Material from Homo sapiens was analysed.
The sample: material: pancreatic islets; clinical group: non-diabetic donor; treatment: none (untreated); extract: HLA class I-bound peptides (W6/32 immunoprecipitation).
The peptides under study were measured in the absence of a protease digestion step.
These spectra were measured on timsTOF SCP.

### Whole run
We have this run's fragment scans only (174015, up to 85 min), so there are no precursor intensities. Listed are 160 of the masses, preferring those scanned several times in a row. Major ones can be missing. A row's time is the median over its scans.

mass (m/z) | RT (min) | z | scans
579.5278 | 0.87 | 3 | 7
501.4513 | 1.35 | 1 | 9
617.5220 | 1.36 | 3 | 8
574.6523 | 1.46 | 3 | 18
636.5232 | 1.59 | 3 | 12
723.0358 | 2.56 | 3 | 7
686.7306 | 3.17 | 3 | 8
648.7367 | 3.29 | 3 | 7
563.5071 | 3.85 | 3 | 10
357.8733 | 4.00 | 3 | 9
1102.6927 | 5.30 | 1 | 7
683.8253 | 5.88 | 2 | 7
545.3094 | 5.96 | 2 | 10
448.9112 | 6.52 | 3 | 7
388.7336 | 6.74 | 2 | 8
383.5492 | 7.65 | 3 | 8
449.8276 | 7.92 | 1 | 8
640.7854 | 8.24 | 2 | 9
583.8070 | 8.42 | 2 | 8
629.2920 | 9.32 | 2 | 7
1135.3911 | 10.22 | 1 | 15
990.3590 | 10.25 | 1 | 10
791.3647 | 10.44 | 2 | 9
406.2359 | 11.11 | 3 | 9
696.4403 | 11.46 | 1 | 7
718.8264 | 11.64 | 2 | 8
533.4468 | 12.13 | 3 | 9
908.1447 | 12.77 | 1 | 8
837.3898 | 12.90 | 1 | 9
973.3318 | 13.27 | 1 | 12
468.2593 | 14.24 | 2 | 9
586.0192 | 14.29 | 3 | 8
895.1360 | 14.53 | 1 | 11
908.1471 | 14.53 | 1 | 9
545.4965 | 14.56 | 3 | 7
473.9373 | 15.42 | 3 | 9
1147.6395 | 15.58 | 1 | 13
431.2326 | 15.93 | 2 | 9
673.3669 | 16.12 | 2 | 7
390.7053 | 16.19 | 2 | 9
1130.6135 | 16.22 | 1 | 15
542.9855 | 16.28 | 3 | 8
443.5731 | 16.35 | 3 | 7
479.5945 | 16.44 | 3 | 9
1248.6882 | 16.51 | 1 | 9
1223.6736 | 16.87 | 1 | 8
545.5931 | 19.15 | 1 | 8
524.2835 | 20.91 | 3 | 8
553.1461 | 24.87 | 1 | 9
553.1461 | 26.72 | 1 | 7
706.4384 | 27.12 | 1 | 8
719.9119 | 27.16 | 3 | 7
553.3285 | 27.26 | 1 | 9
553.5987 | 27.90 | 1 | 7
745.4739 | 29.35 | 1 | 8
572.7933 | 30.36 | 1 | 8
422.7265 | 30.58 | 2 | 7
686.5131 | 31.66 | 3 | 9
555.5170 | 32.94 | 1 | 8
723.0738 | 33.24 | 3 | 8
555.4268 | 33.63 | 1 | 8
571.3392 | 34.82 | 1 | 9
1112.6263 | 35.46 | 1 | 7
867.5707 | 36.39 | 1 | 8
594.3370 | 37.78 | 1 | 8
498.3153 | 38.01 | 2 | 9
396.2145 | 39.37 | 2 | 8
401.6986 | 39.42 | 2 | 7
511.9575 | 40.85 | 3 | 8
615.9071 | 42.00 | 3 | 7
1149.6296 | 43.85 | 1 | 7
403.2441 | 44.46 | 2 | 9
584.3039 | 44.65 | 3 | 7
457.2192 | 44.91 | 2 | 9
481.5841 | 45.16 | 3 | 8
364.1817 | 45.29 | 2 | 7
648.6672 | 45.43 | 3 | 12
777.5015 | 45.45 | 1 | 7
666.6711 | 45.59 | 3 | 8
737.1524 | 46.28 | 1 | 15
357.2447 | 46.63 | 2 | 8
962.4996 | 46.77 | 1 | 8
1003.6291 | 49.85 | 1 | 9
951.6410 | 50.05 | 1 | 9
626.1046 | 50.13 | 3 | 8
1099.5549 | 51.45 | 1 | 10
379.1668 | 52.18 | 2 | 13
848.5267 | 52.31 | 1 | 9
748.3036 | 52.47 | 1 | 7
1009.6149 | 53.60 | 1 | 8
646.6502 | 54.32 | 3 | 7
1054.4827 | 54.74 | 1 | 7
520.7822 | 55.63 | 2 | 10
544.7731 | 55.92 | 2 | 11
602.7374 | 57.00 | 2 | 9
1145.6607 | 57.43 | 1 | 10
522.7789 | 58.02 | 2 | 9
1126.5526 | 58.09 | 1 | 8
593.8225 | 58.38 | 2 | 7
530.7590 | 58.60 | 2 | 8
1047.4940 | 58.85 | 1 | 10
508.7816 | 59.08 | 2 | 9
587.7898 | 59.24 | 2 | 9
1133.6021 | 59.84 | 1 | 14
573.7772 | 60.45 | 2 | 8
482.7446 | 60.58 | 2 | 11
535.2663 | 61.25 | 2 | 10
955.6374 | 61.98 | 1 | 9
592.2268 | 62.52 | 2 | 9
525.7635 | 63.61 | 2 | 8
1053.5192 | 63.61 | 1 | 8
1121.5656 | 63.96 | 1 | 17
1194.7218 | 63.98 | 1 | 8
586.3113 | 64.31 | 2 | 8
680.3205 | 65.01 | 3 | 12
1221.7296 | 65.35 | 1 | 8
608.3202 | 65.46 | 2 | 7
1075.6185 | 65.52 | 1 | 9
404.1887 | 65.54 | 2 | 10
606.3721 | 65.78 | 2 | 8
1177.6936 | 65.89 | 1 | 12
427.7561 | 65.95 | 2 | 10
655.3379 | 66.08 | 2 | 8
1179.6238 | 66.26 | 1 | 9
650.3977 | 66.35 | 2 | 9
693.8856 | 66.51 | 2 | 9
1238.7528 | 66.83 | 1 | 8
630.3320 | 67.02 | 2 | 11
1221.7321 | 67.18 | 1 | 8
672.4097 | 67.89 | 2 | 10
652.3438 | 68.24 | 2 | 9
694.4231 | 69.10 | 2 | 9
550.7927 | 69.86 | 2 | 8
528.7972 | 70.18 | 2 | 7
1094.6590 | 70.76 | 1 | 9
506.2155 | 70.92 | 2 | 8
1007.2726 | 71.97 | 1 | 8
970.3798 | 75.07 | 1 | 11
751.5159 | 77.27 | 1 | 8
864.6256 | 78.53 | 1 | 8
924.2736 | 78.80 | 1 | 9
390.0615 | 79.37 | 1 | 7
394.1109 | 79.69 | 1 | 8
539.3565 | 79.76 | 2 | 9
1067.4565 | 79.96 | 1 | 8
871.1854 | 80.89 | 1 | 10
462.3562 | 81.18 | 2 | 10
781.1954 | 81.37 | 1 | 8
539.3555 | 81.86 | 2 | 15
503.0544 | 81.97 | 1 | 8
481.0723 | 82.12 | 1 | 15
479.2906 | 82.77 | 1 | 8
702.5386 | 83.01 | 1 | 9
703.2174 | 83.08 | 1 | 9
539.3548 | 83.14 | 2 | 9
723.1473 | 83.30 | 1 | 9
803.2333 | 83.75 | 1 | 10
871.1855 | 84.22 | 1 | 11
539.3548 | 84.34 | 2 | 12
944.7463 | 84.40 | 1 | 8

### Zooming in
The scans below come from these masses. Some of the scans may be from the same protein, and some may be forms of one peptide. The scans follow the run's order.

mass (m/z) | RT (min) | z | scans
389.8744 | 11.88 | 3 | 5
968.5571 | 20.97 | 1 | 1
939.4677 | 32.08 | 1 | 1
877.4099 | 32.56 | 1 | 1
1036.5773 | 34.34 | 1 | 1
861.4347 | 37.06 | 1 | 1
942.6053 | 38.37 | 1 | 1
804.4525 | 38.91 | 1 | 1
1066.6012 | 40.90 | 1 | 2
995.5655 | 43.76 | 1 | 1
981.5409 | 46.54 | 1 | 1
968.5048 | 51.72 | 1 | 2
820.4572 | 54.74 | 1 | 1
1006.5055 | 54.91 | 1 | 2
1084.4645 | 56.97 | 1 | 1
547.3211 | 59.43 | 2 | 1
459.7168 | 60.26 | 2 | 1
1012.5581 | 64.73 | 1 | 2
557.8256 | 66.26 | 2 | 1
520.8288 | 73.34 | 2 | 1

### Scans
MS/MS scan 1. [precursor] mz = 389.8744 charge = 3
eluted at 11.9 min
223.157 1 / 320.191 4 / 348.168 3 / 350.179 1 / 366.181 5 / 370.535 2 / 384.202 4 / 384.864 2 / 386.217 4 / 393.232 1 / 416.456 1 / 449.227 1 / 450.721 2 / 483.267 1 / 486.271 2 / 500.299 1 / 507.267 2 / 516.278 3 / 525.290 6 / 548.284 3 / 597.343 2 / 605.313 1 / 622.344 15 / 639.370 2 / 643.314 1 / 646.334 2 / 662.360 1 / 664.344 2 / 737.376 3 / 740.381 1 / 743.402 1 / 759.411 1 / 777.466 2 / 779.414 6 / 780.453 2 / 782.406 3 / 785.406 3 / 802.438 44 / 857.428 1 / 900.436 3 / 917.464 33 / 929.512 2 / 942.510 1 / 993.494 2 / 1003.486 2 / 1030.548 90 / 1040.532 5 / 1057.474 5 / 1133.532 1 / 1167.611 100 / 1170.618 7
Best hit: HLDYPRNPR (near certain, 99%)
Ion assignments: 386.22 = y(3), 639.37 = y(5), 320.19 = y(5)++, 802.44 = y(6), 917.46 = y(7), 1030.55 = y(8), 366.18 = b(3), 782.41 = b(6), 993.49 = b(8), 525.29 = y(4)-NH3, 622.34 = y(5)-NH3, 785.41 = y(6)-NH3, 900.44 = y(7)-NH3, 450.72 = y(7)-NH3++, 507.27 = y(8)-NH3++, 348.17 = b(3)-H2O, 223.16 = a(2), 384.20 = parent-NH3+++, 1167.61 = parent

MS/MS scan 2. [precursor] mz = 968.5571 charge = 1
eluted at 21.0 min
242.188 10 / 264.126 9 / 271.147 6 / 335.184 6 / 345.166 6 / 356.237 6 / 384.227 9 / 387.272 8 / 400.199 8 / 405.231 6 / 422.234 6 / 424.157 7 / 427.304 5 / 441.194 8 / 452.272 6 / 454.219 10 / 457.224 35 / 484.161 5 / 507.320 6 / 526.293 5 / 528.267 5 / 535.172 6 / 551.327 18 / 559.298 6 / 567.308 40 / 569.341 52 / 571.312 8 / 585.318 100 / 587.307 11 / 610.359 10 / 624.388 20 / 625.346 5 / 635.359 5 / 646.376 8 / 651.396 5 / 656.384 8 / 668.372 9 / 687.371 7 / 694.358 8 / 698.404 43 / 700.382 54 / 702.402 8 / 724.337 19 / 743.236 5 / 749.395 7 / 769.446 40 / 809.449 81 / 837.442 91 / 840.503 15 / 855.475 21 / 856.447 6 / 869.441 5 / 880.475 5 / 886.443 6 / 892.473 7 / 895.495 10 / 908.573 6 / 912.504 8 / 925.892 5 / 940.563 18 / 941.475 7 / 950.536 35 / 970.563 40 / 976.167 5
Best hit: AQAIKGMHI (very likely, 90%)
Ion assignments: 400.20 = y(3), 457.22 = y(4), 585.32 = y(5), 698.40 = y(6), 769.45 = y(7), 384.23 = b(4), 569.34 = b(6), 700.38 = b(7), 837.44 = b(8), 880.48 = y(8)-NH3, 551.33 = b(6)-H2O, 809.45 = a(8), 950.54 = parent-H2O, 242.19 = int IK, 454.22 = int KGMH

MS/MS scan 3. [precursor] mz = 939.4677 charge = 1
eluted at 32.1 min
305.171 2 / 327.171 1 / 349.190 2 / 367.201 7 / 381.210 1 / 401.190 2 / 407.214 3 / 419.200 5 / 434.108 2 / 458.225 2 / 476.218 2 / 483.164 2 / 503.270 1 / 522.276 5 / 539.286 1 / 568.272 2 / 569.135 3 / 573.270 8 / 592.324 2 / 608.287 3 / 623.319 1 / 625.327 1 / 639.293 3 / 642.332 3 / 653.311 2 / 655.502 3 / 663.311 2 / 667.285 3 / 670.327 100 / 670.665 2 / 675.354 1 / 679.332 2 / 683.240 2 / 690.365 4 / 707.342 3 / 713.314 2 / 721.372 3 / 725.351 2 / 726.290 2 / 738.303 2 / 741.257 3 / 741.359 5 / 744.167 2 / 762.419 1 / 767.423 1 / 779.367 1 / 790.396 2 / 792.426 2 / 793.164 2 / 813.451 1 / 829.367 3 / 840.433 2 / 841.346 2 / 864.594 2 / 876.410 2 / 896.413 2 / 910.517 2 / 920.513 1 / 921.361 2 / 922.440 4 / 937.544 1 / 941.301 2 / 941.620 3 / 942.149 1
Best hit: TPAPPGPATM (near certain, 99%)
Ion assignments: 419.20 = y(4), 476.22 = y(5), 573.27 = y(6), 670.33 = y(7), 741.36 = y(8), 367.20 = b(4), 790.40 = b(9), 401.19 = y(4)-H2O, 503.27 = b(6)-H2O, 762.42 = a(9), 922.44 = parent-NH3, 327.17 = int GPAT, 349.19 = int PPGP

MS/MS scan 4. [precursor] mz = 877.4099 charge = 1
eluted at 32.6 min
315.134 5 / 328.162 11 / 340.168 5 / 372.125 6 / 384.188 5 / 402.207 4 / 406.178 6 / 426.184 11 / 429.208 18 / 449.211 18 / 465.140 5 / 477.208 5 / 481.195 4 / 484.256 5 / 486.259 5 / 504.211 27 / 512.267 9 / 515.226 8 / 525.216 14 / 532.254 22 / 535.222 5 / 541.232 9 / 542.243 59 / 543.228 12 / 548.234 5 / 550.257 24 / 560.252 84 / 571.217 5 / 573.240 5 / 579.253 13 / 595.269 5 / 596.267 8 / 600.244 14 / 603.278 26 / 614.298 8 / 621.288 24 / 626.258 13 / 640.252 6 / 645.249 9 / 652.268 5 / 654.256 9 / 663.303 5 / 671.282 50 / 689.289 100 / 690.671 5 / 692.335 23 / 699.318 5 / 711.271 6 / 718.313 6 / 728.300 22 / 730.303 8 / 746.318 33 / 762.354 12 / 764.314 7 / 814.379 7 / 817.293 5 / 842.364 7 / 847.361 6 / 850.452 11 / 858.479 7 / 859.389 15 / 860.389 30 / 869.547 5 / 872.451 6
Best hit: GQAATMEGI (near certain, 99%)
Ion assignments: 449.21 = y(4), 550.26 = y(5), 621.29 = y(6), 692.34 = y(7), 328.16 = b(4), 429.21 = b(5), 560.25 = b(6), 689.29 = b(7), 746.32 = b(8), 532.25 = y(5)-H2O, 603.28 = y(6)-H2O, 542.24 = b(6)-H2O, 543.23 = b(6)-NH3, 671.28 = b(7)-H2O, 728.30 = b(8)-H2O, 718.31 = a(8), 859.39 = parent-H2O, 860.39 = parent-NH3

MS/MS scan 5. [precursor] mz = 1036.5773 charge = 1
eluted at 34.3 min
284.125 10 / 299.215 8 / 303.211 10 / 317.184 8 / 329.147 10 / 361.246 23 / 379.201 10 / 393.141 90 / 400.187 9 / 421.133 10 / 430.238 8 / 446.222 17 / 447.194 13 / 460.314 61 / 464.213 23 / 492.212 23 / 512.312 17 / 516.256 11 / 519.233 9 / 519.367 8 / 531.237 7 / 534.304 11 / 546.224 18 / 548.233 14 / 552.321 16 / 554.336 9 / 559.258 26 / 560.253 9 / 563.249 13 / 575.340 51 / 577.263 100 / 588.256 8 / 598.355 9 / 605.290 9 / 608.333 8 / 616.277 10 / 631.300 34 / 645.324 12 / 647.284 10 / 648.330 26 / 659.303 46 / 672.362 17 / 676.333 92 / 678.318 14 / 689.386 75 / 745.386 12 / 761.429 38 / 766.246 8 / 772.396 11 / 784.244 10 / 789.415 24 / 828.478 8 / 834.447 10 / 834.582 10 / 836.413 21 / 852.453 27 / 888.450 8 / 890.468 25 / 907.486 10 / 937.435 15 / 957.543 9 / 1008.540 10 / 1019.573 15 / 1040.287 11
Best hit: AIYNDVLTK (near certain, 99%)
Ion assignments: 361.25 = y(3), 460.31 = y(4), 575.34 = y(5), 689.39 = y(6), 852.45 = y(7), 577.26 = b(5), 676.33 = b(6), 789.42 = b(7), 890.47 = b(8), 672.36 = y(6)-NH3, 834.45 = y(7)-H2O, 559.26 = b(5)-H2O, 659.30 = b(6)-NH3, 772.40 = b(7)-NH3, 648.33 = a(6), 761.43 = a(7), 329.15 = int NDV, 393.14 = int YND, 492.21 = int YNDV, 560.25 = b(5)-H2O isotope

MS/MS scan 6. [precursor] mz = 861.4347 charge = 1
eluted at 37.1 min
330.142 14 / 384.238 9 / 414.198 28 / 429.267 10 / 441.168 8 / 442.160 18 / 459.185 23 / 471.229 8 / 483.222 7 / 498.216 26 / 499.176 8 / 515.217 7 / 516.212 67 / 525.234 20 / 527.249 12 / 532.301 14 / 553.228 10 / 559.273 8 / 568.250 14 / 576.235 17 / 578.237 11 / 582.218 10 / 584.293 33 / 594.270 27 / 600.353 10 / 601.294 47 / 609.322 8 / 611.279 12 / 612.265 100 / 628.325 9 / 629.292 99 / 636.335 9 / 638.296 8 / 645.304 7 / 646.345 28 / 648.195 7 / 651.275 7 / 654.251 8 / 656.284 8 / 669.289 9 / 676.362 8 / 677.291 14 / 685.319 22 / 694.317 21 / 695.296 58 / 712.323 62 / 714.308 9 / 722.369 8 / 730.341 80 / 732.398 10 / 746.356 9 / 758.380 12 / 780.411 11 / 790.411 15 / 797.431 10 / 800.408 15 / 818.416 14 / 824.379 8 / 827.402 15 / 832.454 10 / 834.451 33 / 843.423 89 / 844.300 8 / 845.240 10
Best hit: SQNEGLTI (very likely, 95%)
Ion assignments: 532.30 = y(5), 646.35 = y(6), 330.14 = b(3), 459.19 = b(4), 516.21 = b(5), 629.29 = b(6), 730.34 = b(7), 442.16 = b(4)-NH3, 499.18 = b(5)-NH3, 611.28 = b(6)-H2O, 612.27 = b(6)-NH3, 601.29 = a(6), 843.42 = parent-H2O, 414.20 = int NEGL

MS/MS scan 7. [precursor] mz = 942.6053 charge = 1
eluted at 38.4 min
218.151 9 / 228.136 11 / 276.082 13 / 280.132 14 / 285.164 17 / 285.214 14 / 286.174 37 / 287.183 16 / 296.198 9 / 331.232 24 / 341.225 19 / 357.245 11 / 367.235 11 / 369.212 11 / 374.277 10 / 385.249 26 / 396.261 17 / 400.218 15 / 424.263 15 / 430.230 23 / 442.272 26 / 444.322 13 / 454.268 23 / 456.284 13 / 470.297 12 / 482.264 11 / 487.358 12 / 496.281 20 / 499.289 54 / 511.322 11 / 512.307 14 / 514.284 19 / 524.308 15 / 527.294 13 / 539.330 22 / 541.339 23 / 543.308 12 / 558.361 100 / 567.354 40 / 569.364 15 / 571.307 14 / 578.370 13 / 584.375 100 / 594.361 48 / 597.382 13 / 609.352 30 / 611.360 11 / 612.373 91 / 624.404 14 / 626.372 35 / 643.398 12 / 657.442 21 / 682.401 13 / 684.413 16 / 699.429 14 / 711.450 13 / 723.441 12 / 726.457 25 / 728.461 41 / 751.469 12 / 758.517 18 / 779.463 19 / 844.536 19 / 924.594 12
Best hit: TLAVNIIAK (near certain, 99%)
Ion assignments: 218.15 = y(2), 331.23 = y(3), 444.32 = y(4), 558.36 = y(5), 657.44 = y(6), 728.46 = y(7), 286.17 = b(3), 385.25 = b(4), 499.29 = b(5), 612.37 = b(6), 541.34 = y(5)-NH3, 711.45 = y(7)-NH3, 367.24 = b(4)-H2O, 482.26 = b(5)-NH3, 594.36 = b(6)-H2O, 779.46 = b(8)-NH3, 357.25 = a(4), 584.38 = a(6), 924.59 = parent-H2O, 341.23 = int NII

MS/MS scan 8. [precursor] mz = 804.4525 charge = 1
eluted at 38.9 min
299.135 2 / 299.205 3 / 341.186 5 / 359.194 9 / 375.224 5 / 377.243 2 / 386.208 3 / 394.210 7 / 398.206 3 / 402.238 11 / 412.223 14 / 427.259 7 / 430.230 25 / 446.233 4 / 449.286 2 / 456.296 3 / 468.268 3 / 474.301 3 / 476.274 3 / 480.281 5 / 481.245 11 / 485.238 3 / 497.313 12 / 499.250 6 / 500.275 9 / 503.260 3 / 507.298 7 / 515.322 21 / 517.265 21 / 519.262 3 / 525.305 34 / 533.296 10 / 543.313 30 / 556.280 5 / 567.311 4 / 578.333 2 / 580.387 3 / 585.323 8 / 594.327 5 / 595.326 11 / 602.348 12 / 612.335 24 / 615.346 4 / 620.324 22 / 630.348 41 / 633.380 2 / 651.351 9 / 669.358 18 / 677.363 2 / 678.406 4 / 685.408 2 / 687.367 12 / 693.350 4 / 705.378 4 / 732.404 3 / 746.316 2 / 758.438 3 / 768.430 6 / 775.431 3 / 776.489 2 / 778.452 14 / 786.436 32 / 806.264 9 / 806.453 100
Best hit: ALSGTLSGV (near certain, 99%)
Ion assignments: 375.22 = y(4), 476.27 = y(5), 533.30 = y(6), 620.32 = y(7), 430.23 = b(5), 543.31 = b(6), 630.35 = b(7), 687.37 = b(8), 412.22 = b(5)-H2O, 525.31 = b(6)-H2O, 612.34 = b(7)-H2O, 669.36 = b(8)-H2O, 402.24 = a(5), 515.32 = a(6), 602.35 = a(7), 786.44 = parent-H2O, 359.19 = int LSGT

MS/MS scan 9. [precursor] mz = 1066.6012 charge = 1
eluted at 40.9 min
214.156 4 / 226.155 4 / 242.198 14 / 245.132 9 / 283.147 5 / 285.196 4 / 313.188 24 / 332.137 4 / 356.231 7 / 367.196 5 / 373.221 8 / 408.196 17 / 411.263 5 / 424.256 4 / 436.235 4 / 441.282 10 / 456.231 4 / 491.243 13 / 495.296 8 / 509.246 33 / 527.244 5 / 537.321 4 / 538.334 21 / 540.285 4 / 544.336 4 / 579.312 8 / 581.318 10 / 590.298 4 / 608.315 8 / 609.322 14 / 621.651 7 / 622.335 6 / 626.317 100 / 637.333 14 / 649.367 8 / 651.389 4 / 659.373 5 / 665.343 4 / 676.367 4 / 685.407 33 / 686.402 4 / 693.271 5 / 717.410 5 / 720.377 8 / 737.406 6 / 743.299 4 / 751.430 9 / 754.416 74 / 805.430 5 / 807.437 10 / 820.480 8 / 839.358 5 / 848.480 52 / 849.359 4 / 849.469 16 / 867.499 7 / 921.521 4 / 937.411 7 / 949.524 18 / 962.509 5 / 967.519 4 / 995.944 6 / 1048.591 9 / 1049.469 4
Best hit: AQIKPFYTV (near certain, 99%)
Ion assignments: 626.32 = y(5), 754.42 = y(6), 867.50 = y(7), 313.19 = b(3), 441.28 = b(4), 538.33 = b(5), 685.41 = b(6), 848.48 = b(7), 949.52 = b(8), 608.32 = y(5)-H2O, 424.26 = b(4)-NH3, 285.20 = a(3), 820.48 = a(7), 921.52 = a(8), 1048.59 = parent-H2O, 226.16 = int KP, 245.13 = int PF, 373.22 = int KPF, 408.20 = int PFY, 509.25 = int PFYT, 686.40 = b(6) isotope, 849.47 = b(7) isotope

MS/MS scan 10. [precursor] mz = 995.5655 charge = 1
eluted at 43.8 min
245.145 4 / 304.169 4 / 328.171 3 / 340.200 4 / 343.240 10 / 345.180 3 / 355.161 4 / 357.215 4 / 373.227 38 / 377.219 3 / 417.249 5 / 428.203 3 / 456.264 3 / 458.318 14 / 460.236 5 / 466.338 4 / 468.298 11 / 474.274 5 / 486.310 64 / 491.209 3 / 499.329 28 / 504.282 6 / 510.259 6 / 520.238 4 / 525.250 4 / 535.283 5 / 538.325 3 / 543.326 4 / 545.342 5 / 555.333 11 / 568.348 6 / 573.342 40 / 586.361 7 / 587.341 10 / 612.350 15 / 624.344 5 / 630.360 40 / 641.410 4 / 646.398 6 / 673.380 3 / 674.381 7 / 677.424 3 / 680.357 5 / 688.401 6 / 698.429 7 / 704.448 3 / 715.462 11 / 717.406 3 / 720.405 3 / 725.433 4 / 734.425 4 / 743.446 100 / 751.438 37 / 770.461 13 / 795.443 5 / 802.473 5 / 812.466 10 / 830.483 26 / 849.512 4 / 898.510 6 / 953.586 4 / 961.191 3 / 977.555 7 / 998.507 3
Best hit: PFKLSGLSF (near certain, 99%)
Ion assignments: 510.26 = y(5), 751.44 = y(7), 898.51 = y(8), 373.23 = b(3), 486.31 = b(4), 573.34 = b(5), 630.36 = b(6), 743.45 = b(7), 830.48 = b(8), 468.30 = b(4)-H2O, 555.33 = b(5)-H2O, 612.35 = b(6)-H2O, 725.43 = b(7)-H2O, 812.47 = b(8)-H2O, 458.32 = a(4), 545.34 = a(5), 715.46 = a(7), 977.56 = parent-H2O, 345.18 = int SGLS

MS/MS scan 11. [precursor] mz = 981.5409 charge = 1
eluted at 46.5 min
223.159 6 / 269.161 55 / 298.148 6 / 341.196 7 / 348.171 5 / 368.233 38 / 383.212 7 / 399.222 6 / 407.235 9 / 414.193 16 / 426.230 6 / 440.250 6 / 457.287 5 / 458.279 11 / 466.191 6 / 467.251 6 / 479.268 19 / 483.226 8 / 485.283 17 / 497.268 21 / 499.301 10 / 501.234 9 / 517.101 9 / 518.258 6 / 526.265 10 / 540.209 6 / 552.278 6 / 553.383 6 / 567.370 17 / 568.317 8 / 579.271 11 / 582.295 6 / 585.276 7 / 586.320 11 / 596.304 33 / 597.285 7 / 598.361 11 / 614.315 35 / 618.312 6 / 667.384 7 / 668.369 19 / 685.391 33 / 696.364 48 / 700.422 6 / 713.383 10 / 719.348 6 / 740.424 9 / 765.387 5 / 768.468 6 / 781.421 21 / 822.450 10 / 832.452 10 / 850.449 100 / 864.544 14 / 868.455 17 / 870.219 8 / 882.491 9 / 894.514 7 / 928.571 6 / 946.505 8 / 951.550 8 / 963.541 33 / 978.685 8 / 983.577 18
Best hit: SLNGLEVHL (near certain, 99%)
Ion assignments: 269.16 = y(2), 368.23 = y(3), 497.27 = y(4), 667.38 = y(6), 781.42 = y(7), 894.51 = y(8), 485.28 = b(5), 614.32 = b(6), 713.38 = b(7), 850.45 = b(8), 479.27 = y(4)-H2O, 467.25 = b(5)-H2O, 596.30 = b(6)-H2O, 597.29 = b(6)-NH3, 696.36 = b(7)-NH3, 832.45 = b(8)-H2O, 586.32 = a(6), 685.39 = a(7), 822.45 = a(8), 963.54 = parent-H2O, 399.22 = int GLEV

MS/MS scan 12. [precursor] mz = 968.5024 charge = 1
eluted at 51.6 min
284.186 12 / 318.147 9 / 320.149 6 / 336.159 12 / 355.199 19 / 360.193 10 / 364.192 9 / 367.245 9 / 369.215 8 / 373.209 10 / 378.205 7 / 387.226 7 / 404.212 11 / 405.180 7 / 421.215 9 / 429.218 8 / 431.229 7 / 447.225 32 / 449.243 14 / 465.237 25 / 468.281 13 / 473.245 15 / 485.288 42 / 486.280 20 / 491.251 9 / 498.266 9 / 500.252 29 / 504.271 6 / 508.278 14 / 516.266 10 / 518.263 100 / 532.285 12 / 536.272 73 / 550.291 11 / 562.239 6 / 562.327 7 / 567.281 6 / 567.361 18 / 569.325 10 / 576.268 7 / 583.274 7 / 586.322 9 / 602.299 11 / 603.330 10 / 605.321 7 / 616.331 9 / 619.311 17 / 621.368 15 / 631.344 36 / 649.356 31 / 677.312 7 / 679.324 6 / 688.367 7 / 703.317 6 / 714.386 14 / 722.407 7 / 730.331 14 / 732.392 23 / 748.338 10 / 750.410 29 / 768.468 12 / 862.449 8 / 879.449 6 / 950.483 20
Best hit: SLYTALTEA (near certain, 99%)
Ion assignments: 320.15 = y(3), 504.27 = y(5), 605.32 = y(6), 364.19 = b(3), 465.24 = b(4), 536.27 = b(5), 649.36 = b(6), 750.41 = b(7), 879.45 = b(8), 447.23 = b(4)-H2O, 518.26 = b(5)-H2O, 631.34 = b(6)-H2O, 732.39 = b(7)-H2O, 508.28 = a(5), 621.37 = a(6), 722.41 = a(7), 950.48 = parent-H2O, 318.15 = int YTA-H2O, 336.16 = int YTA, 360.19 = int LYT-H2O, 378.21 = int LYT, 387.23 = int TALT, 449.24 = int LYTA

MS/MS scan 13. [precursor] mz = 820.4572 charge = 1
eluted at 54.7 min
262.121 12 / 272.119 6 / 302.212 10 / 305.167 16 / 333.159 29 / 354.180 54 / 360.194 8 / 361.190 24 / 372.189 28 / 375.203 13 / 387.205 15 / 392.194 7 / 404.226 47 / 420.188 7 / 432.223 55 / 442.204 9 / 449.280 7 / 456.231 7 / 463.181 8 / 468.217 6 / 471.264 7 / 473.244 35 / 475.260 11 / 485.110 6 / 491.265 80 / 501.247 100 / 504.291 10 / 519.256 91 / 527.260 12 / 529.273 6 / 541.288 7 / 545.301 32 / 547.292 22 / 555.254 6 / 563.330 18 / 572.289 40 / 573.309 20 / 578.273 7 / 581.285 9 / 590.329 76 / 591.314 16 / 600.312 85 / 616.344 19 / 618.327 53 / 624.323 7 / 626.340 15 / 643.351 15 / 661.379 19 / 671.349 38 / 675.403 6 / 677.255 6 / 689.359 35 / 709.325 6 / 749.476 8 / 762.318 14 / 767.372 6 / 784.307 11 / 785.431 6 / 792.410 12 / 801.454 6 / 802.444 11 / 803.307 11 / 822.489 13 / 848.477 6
Best hit: DQKFVAI (toss-up, 55%); alternatively SVAGGFVAL (long shot, 35%)
Ion assignments (best match): 302.21 = y(3), 449.28 = y(4), 372.19 = b(3), 519.26 = b(4), 618.33 = b(5), 689.36 = b(6), 501.25 = b(4)-H2O, 600.31 = b(5)-H2O, 671.35 = b(6)-H2O, 491.27 = a(4), 590.33 = a(5), 661.38 = a(6), 802.44 = parent-H2O, 404.23 = int QKF

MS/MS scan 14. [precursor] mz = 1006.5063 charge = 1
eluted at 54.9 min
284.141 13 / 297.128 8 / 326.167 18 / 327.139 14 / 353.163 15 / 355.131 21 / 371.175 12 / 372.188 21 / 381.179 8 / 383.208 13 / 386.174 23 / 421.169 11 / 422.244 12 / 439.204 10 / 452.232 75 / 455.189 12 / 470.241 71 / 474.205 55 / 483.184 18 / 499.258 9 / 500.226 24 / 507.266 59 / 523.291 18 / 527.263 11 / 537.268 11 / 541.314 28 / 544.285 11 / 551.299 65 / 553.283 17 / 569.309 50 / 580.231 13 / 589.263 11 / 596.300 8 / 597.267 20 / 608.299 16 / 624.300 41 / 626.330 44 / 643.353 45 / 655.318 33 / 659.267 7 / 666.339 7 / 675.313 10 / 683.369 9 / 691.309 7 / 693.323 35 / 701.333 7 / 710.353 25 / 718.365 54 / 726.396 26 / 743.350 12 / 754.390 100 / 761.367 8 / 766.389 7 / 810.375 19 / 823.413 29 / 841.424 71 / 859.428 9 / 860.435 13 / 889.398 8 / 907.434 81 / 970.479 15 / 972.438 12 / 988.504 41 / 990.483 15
Best hit: VPWSVGQSF (near certain, 99%)
Ion assignments: 381.18 = y(3), 537.27 = y(5), 624.30 = y(6), 810.38 = y(7), 907.43 = y(8), 383.21 = b(3), 470.24 = b(4), 569.31 = b(5), 626.33 = b(6), 754.39 = b(7), 841.42 = b(8), 421.17 = y(4)-NH3, 452.23 = b(4)-H2O, 551.30 = b(5)-H2O, 823.41 = b(8)-H2O, 541.31 = a(5), 726.40 = a(7), 284.14 = int PW, 353.16 = int PWS-H2O, 371.18 = int PWS, 372.19 = int SVGQ, 527.26 = int PWSVG, 655.32 = int PWSVGQ

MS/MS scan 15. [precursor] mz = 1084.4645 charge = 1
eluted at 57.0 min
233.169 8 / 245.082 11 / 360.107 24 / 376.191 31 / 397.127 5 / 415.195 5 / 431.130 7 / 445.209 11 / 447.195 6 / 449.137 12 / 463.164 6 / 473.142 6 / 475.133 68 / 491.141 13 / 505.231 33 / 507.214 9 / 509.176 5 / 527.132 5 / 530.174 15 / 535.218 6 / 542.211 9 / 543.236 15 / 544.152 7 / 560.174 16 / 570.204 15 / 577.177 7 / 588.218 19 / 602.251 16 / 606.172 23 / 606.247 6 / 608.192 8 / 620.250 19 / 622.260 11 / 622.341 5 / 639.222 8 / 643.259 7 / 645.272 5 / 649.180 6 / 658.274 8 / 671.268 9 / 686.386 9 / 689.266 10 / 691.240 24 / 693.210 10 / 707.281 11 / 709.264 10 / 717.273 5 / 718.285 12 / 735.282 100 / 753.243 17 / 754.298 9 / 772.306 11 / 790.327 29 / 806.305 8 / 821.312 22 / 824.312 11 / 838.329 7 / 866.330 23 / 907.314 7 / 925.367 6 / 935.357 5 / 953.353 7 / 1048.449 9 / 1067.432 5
Best hit: FLDEDDMSL (near certain, 99%)
Ion assignments: 709.26 = y(6), 824.31 = y(7), 376.19 = b(3), 505.23 = b(4), 620.25 = b(5), 735.28 = b(6), 866.33 = b(7), 953.35 = b(8), 447.20 = y(4)-H2O, 691.24 = y(6)-H2O, 806.31 = y(7)-H2O, 602.25 = b(5)-H2O, 717.27 = b(6)-H2O, 935.36 = b(8)-H2O, 233.17 = a(2), 707.28 = a(6), 838.33 = a(7), 925.37 = a(8), 1067.43 = parent-NH3, 360.11 = int DED, 449.14 = int DDMS, 475.13 = int DEDD, 491.14 = int EDDM

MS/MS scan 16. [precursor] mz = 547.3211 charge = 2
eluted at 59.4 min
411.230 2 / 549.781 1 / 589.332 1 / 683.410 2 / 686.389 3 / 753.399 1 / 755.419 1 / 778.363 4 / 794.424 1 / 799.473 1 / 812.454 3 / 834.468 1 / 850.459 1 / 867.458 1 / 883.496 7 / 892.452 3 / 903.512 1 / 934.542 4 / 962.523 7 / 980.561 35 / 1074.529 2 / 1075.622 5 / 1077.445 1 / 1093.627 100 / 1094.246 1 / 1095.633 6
Best hit: LPAEFKLYL (near certain, 99%)
Ion assignments: 683.41 = y(5), 812.45 = y(6), 883.50 = y(7), 980.56 = y(8), 411.23 = b(4), 686.39 = b(6), 799.47 = b(7), 962.52 = b(8), 794.42 = y(6)-H2O, 934.54 = a(8), 1093.63 = parent

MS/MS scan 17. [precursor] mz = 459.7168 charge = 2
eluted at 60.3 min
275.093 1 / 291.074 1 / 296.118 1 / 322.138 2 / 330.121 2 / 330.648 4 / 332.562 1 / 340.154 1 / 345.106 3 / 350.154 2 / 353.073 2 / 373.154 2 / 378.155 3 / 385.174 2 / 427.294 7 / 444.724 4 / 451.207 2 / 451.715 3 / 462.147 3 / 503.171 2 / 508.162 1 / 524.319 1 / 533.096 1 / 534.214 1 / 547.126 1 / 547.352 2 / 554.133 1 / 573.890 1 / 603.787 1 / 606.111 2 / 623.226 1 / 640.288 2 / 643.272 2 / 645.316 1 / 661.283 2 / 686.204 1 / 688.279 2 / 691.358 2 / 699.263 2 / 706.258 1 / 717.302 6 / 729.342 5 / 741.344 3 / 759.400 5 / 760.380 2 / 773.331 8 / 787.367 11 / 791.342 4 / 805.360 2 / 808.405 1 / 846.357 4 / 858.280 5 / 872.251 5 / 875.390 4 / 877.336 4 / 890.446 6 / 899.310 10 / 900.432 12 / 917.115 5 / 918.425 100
Best hit: no reliable match

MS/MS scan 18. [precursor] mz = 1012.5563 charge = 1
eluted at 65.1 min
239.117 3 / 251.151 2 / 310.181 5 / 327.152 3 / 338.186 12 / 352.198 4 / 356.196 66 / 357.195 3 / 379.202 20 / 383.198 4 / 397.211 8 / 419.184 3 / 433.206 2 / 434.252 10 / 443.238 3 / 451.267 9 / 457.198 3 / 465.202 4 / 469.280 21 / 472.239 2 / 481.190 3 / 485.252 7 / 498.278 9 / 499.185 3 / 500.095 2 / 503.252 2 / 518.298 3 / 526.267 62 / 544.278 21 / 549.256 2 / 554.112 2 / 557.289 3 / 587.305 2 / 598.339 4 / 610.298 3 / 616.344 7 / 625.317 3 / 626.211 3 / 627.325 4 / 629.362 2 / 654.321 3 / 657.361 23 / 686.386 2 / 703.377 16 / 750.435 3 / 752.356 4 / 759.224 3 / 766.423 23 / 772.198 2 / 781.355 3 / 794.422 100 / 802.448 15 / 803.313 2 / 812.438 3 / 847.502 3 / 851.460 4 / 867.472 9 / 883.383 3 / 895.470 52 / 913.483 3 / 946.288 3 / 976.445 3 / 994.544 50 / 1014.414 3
Best hit: [Gln->pyro-Glu]-QVVSFLHTV (near certain, 99%)
Ion assignments: 356.20 = y(3), 469.28 = y(4), 616.34 = y(5), 703.38 = y(6), 802.45 = y(7), 310.18 = b(3), 397.21 = b(4), 544.28 = b(5), 657.36 = b(6), 794.42 = b(7), 895.47 = b(8), 338.19 = y(3)-H2O, 451.27 = y(4)-H2O, 598.34 = y(5)-H2O, 379.20 = b(4)-H2O, 526.27 = b(5)-H2O, 629.36 = a(6), 766.42 = a(7), 867.47 = a(8), 994.54 = parent-H2O, 239.12 = int HT, 251.15 = int LH, 352.20 = int LHT, 485.25 = int SFLH, 357.20 = y(3) isotope

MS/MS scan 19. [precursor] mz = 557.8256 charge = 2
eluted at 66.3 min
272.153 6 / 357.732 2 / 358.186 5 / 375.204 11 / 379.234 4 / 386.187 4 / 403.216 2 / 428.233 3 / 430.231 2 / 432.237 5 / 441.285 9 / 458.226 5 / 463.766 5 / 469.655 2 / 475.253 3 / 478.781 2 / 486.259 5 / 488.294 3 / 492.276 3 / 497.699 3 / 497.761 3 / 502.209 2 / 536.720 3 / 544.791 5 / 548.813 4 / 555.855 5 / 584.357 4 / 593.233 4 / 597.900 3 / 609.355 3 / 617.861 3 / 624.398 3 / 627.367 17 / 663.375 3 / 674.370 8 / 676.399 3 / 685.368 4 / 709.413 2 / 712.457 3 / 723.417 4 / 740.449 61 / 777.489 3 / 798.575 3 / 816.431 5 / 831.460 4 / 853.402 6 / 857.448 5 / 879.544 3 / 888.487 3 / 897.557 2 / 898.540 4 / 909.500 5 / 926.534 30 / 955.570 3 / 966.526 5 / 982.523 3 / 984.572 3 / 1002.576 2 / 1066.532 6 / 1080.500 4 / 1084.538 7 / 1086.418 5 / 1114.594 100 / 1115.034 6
Best hit: KLAQWLWGL (near certain, 99%)
Ion assignments: 375.20 = y(3), 488.29 = y(4), 674.37 = y(5), 441.29 = b(4), 627.37 = b(5), 740.45 = b(6), 926.53 = b(7), 463.77 = b(7)++, 492.28 = b(8)++, 609.36 = b(5)-H2O, 723.42 = b(6)-NH3, 909.50 = b(7)-NH3, 966.53 = b(8)-NH3, 712.46 = a(6), 898.54 = a(7), 548.81 = parent-H2O++, 386.19 = int AQW, 428.23 = int QWL, 486.26 = int WLW

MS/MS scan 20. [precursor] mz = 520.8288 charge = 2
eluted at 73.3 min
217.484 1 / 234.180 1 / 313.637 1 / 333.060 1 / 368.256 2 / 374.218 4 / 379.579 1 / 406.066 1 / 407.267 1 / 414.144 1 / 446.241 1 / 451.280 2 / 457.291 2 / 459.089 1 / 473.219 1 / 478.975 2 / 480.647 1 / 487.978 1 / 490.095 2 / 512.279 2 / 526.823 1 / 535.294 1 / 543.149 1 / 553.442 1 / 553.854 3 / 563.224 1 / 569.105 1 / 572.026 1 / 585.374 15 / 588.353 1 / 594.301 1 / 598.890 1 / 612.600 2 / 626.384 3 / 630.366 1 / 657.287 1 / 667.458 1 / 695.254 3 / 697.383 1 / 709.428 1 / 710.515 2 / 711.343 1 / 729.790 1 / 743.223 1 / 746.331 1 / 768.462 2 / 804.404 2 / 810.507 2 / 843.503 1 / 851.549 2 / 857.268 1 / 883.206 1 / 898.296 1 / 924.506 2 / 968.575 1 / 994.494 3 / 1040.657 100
Best hit: no peptide assigned

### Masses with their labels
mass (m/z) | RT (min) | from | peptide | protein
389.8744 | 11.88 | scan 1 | HLDYPRNPR | MAN2A1
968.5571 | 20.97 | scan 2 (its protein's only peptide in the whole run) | AQAIKGMHI | RPL17 (rests on one peptide)
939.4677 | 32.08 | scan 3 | TPAPPGPATM | NONO
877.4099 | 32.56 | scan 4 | GQAATMEGI | NONO
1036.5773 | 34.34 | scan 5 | AIYNDVLTK | ATRX
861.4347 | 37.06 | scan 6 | SQNEGLTI | NONO
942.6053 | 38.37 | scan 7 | TLAVNIIAK | AZIN1 (or a close relative)
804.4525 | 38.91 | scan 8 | ALSGTLSGV | MCM5
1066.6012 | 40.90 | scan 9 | AQIKPFYTV | AZIN1
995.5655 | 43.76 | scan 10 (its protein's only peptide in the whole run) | PFKLSGLSF | MARCKSL1 (rests on one peptide)
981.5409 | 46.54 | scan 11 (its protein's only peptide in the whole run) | SLNGLEVHL | HPS4 (rests on one peptide)
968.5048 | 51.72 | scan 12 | SLYTALTEA | MAN2A1
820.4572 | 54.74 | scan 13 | DQKFVAI (uncertain) | -
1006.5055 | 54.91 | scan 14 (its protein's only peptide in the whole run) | VPWSVGQSF | CTTNBP2 (rests on one peptide)
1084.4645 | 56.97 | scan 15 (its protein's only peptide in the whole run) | FLDEDDMSL | ANKLE2 (rests on one peptide)
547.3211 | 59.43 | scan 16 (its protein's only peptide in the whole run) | LPAEFKLYL | CFAP20 (rests on one peptide)
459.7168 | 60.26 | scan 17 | unknown | -
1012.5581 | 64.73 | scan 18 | [Gln->pyro-Glu]-QVVSFLHTV | ATRX
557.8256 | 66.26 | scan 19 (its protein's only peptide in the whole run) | KLAQWLWGL | DPM3 (rests on one peptide)
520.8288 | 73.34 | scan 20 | unknown | -

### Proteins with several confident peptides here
- Scans 1 and 12: 2 peptides of Alpha-mannosidase 2 (MAN2A1, Q16706). These scans cover residues 30-38 and 551-559 of its 1144 residues.
- Scans 3, 4 and 6: 3 peptides of Non-POU domain-containing octamer-binding protein (NONO, Q15233). These scans cover residues 50-57, 410-419 and 436-444 of its 471 residues.
- Scans 5 and 18: 2 peptides of Transcriptional regulator ATRX (ATRX, P46100). These scans cover residues 1603-1611 and 2389-2397 of its 2492 residues.
- Scans 7 and 9: 2 peptides of Antizyme inhibitor 1 (AZIN1, O14977). These scans cover residues 60-68 and 282-290 of its 448 residues. 1 of the peptides could also come from a close relative.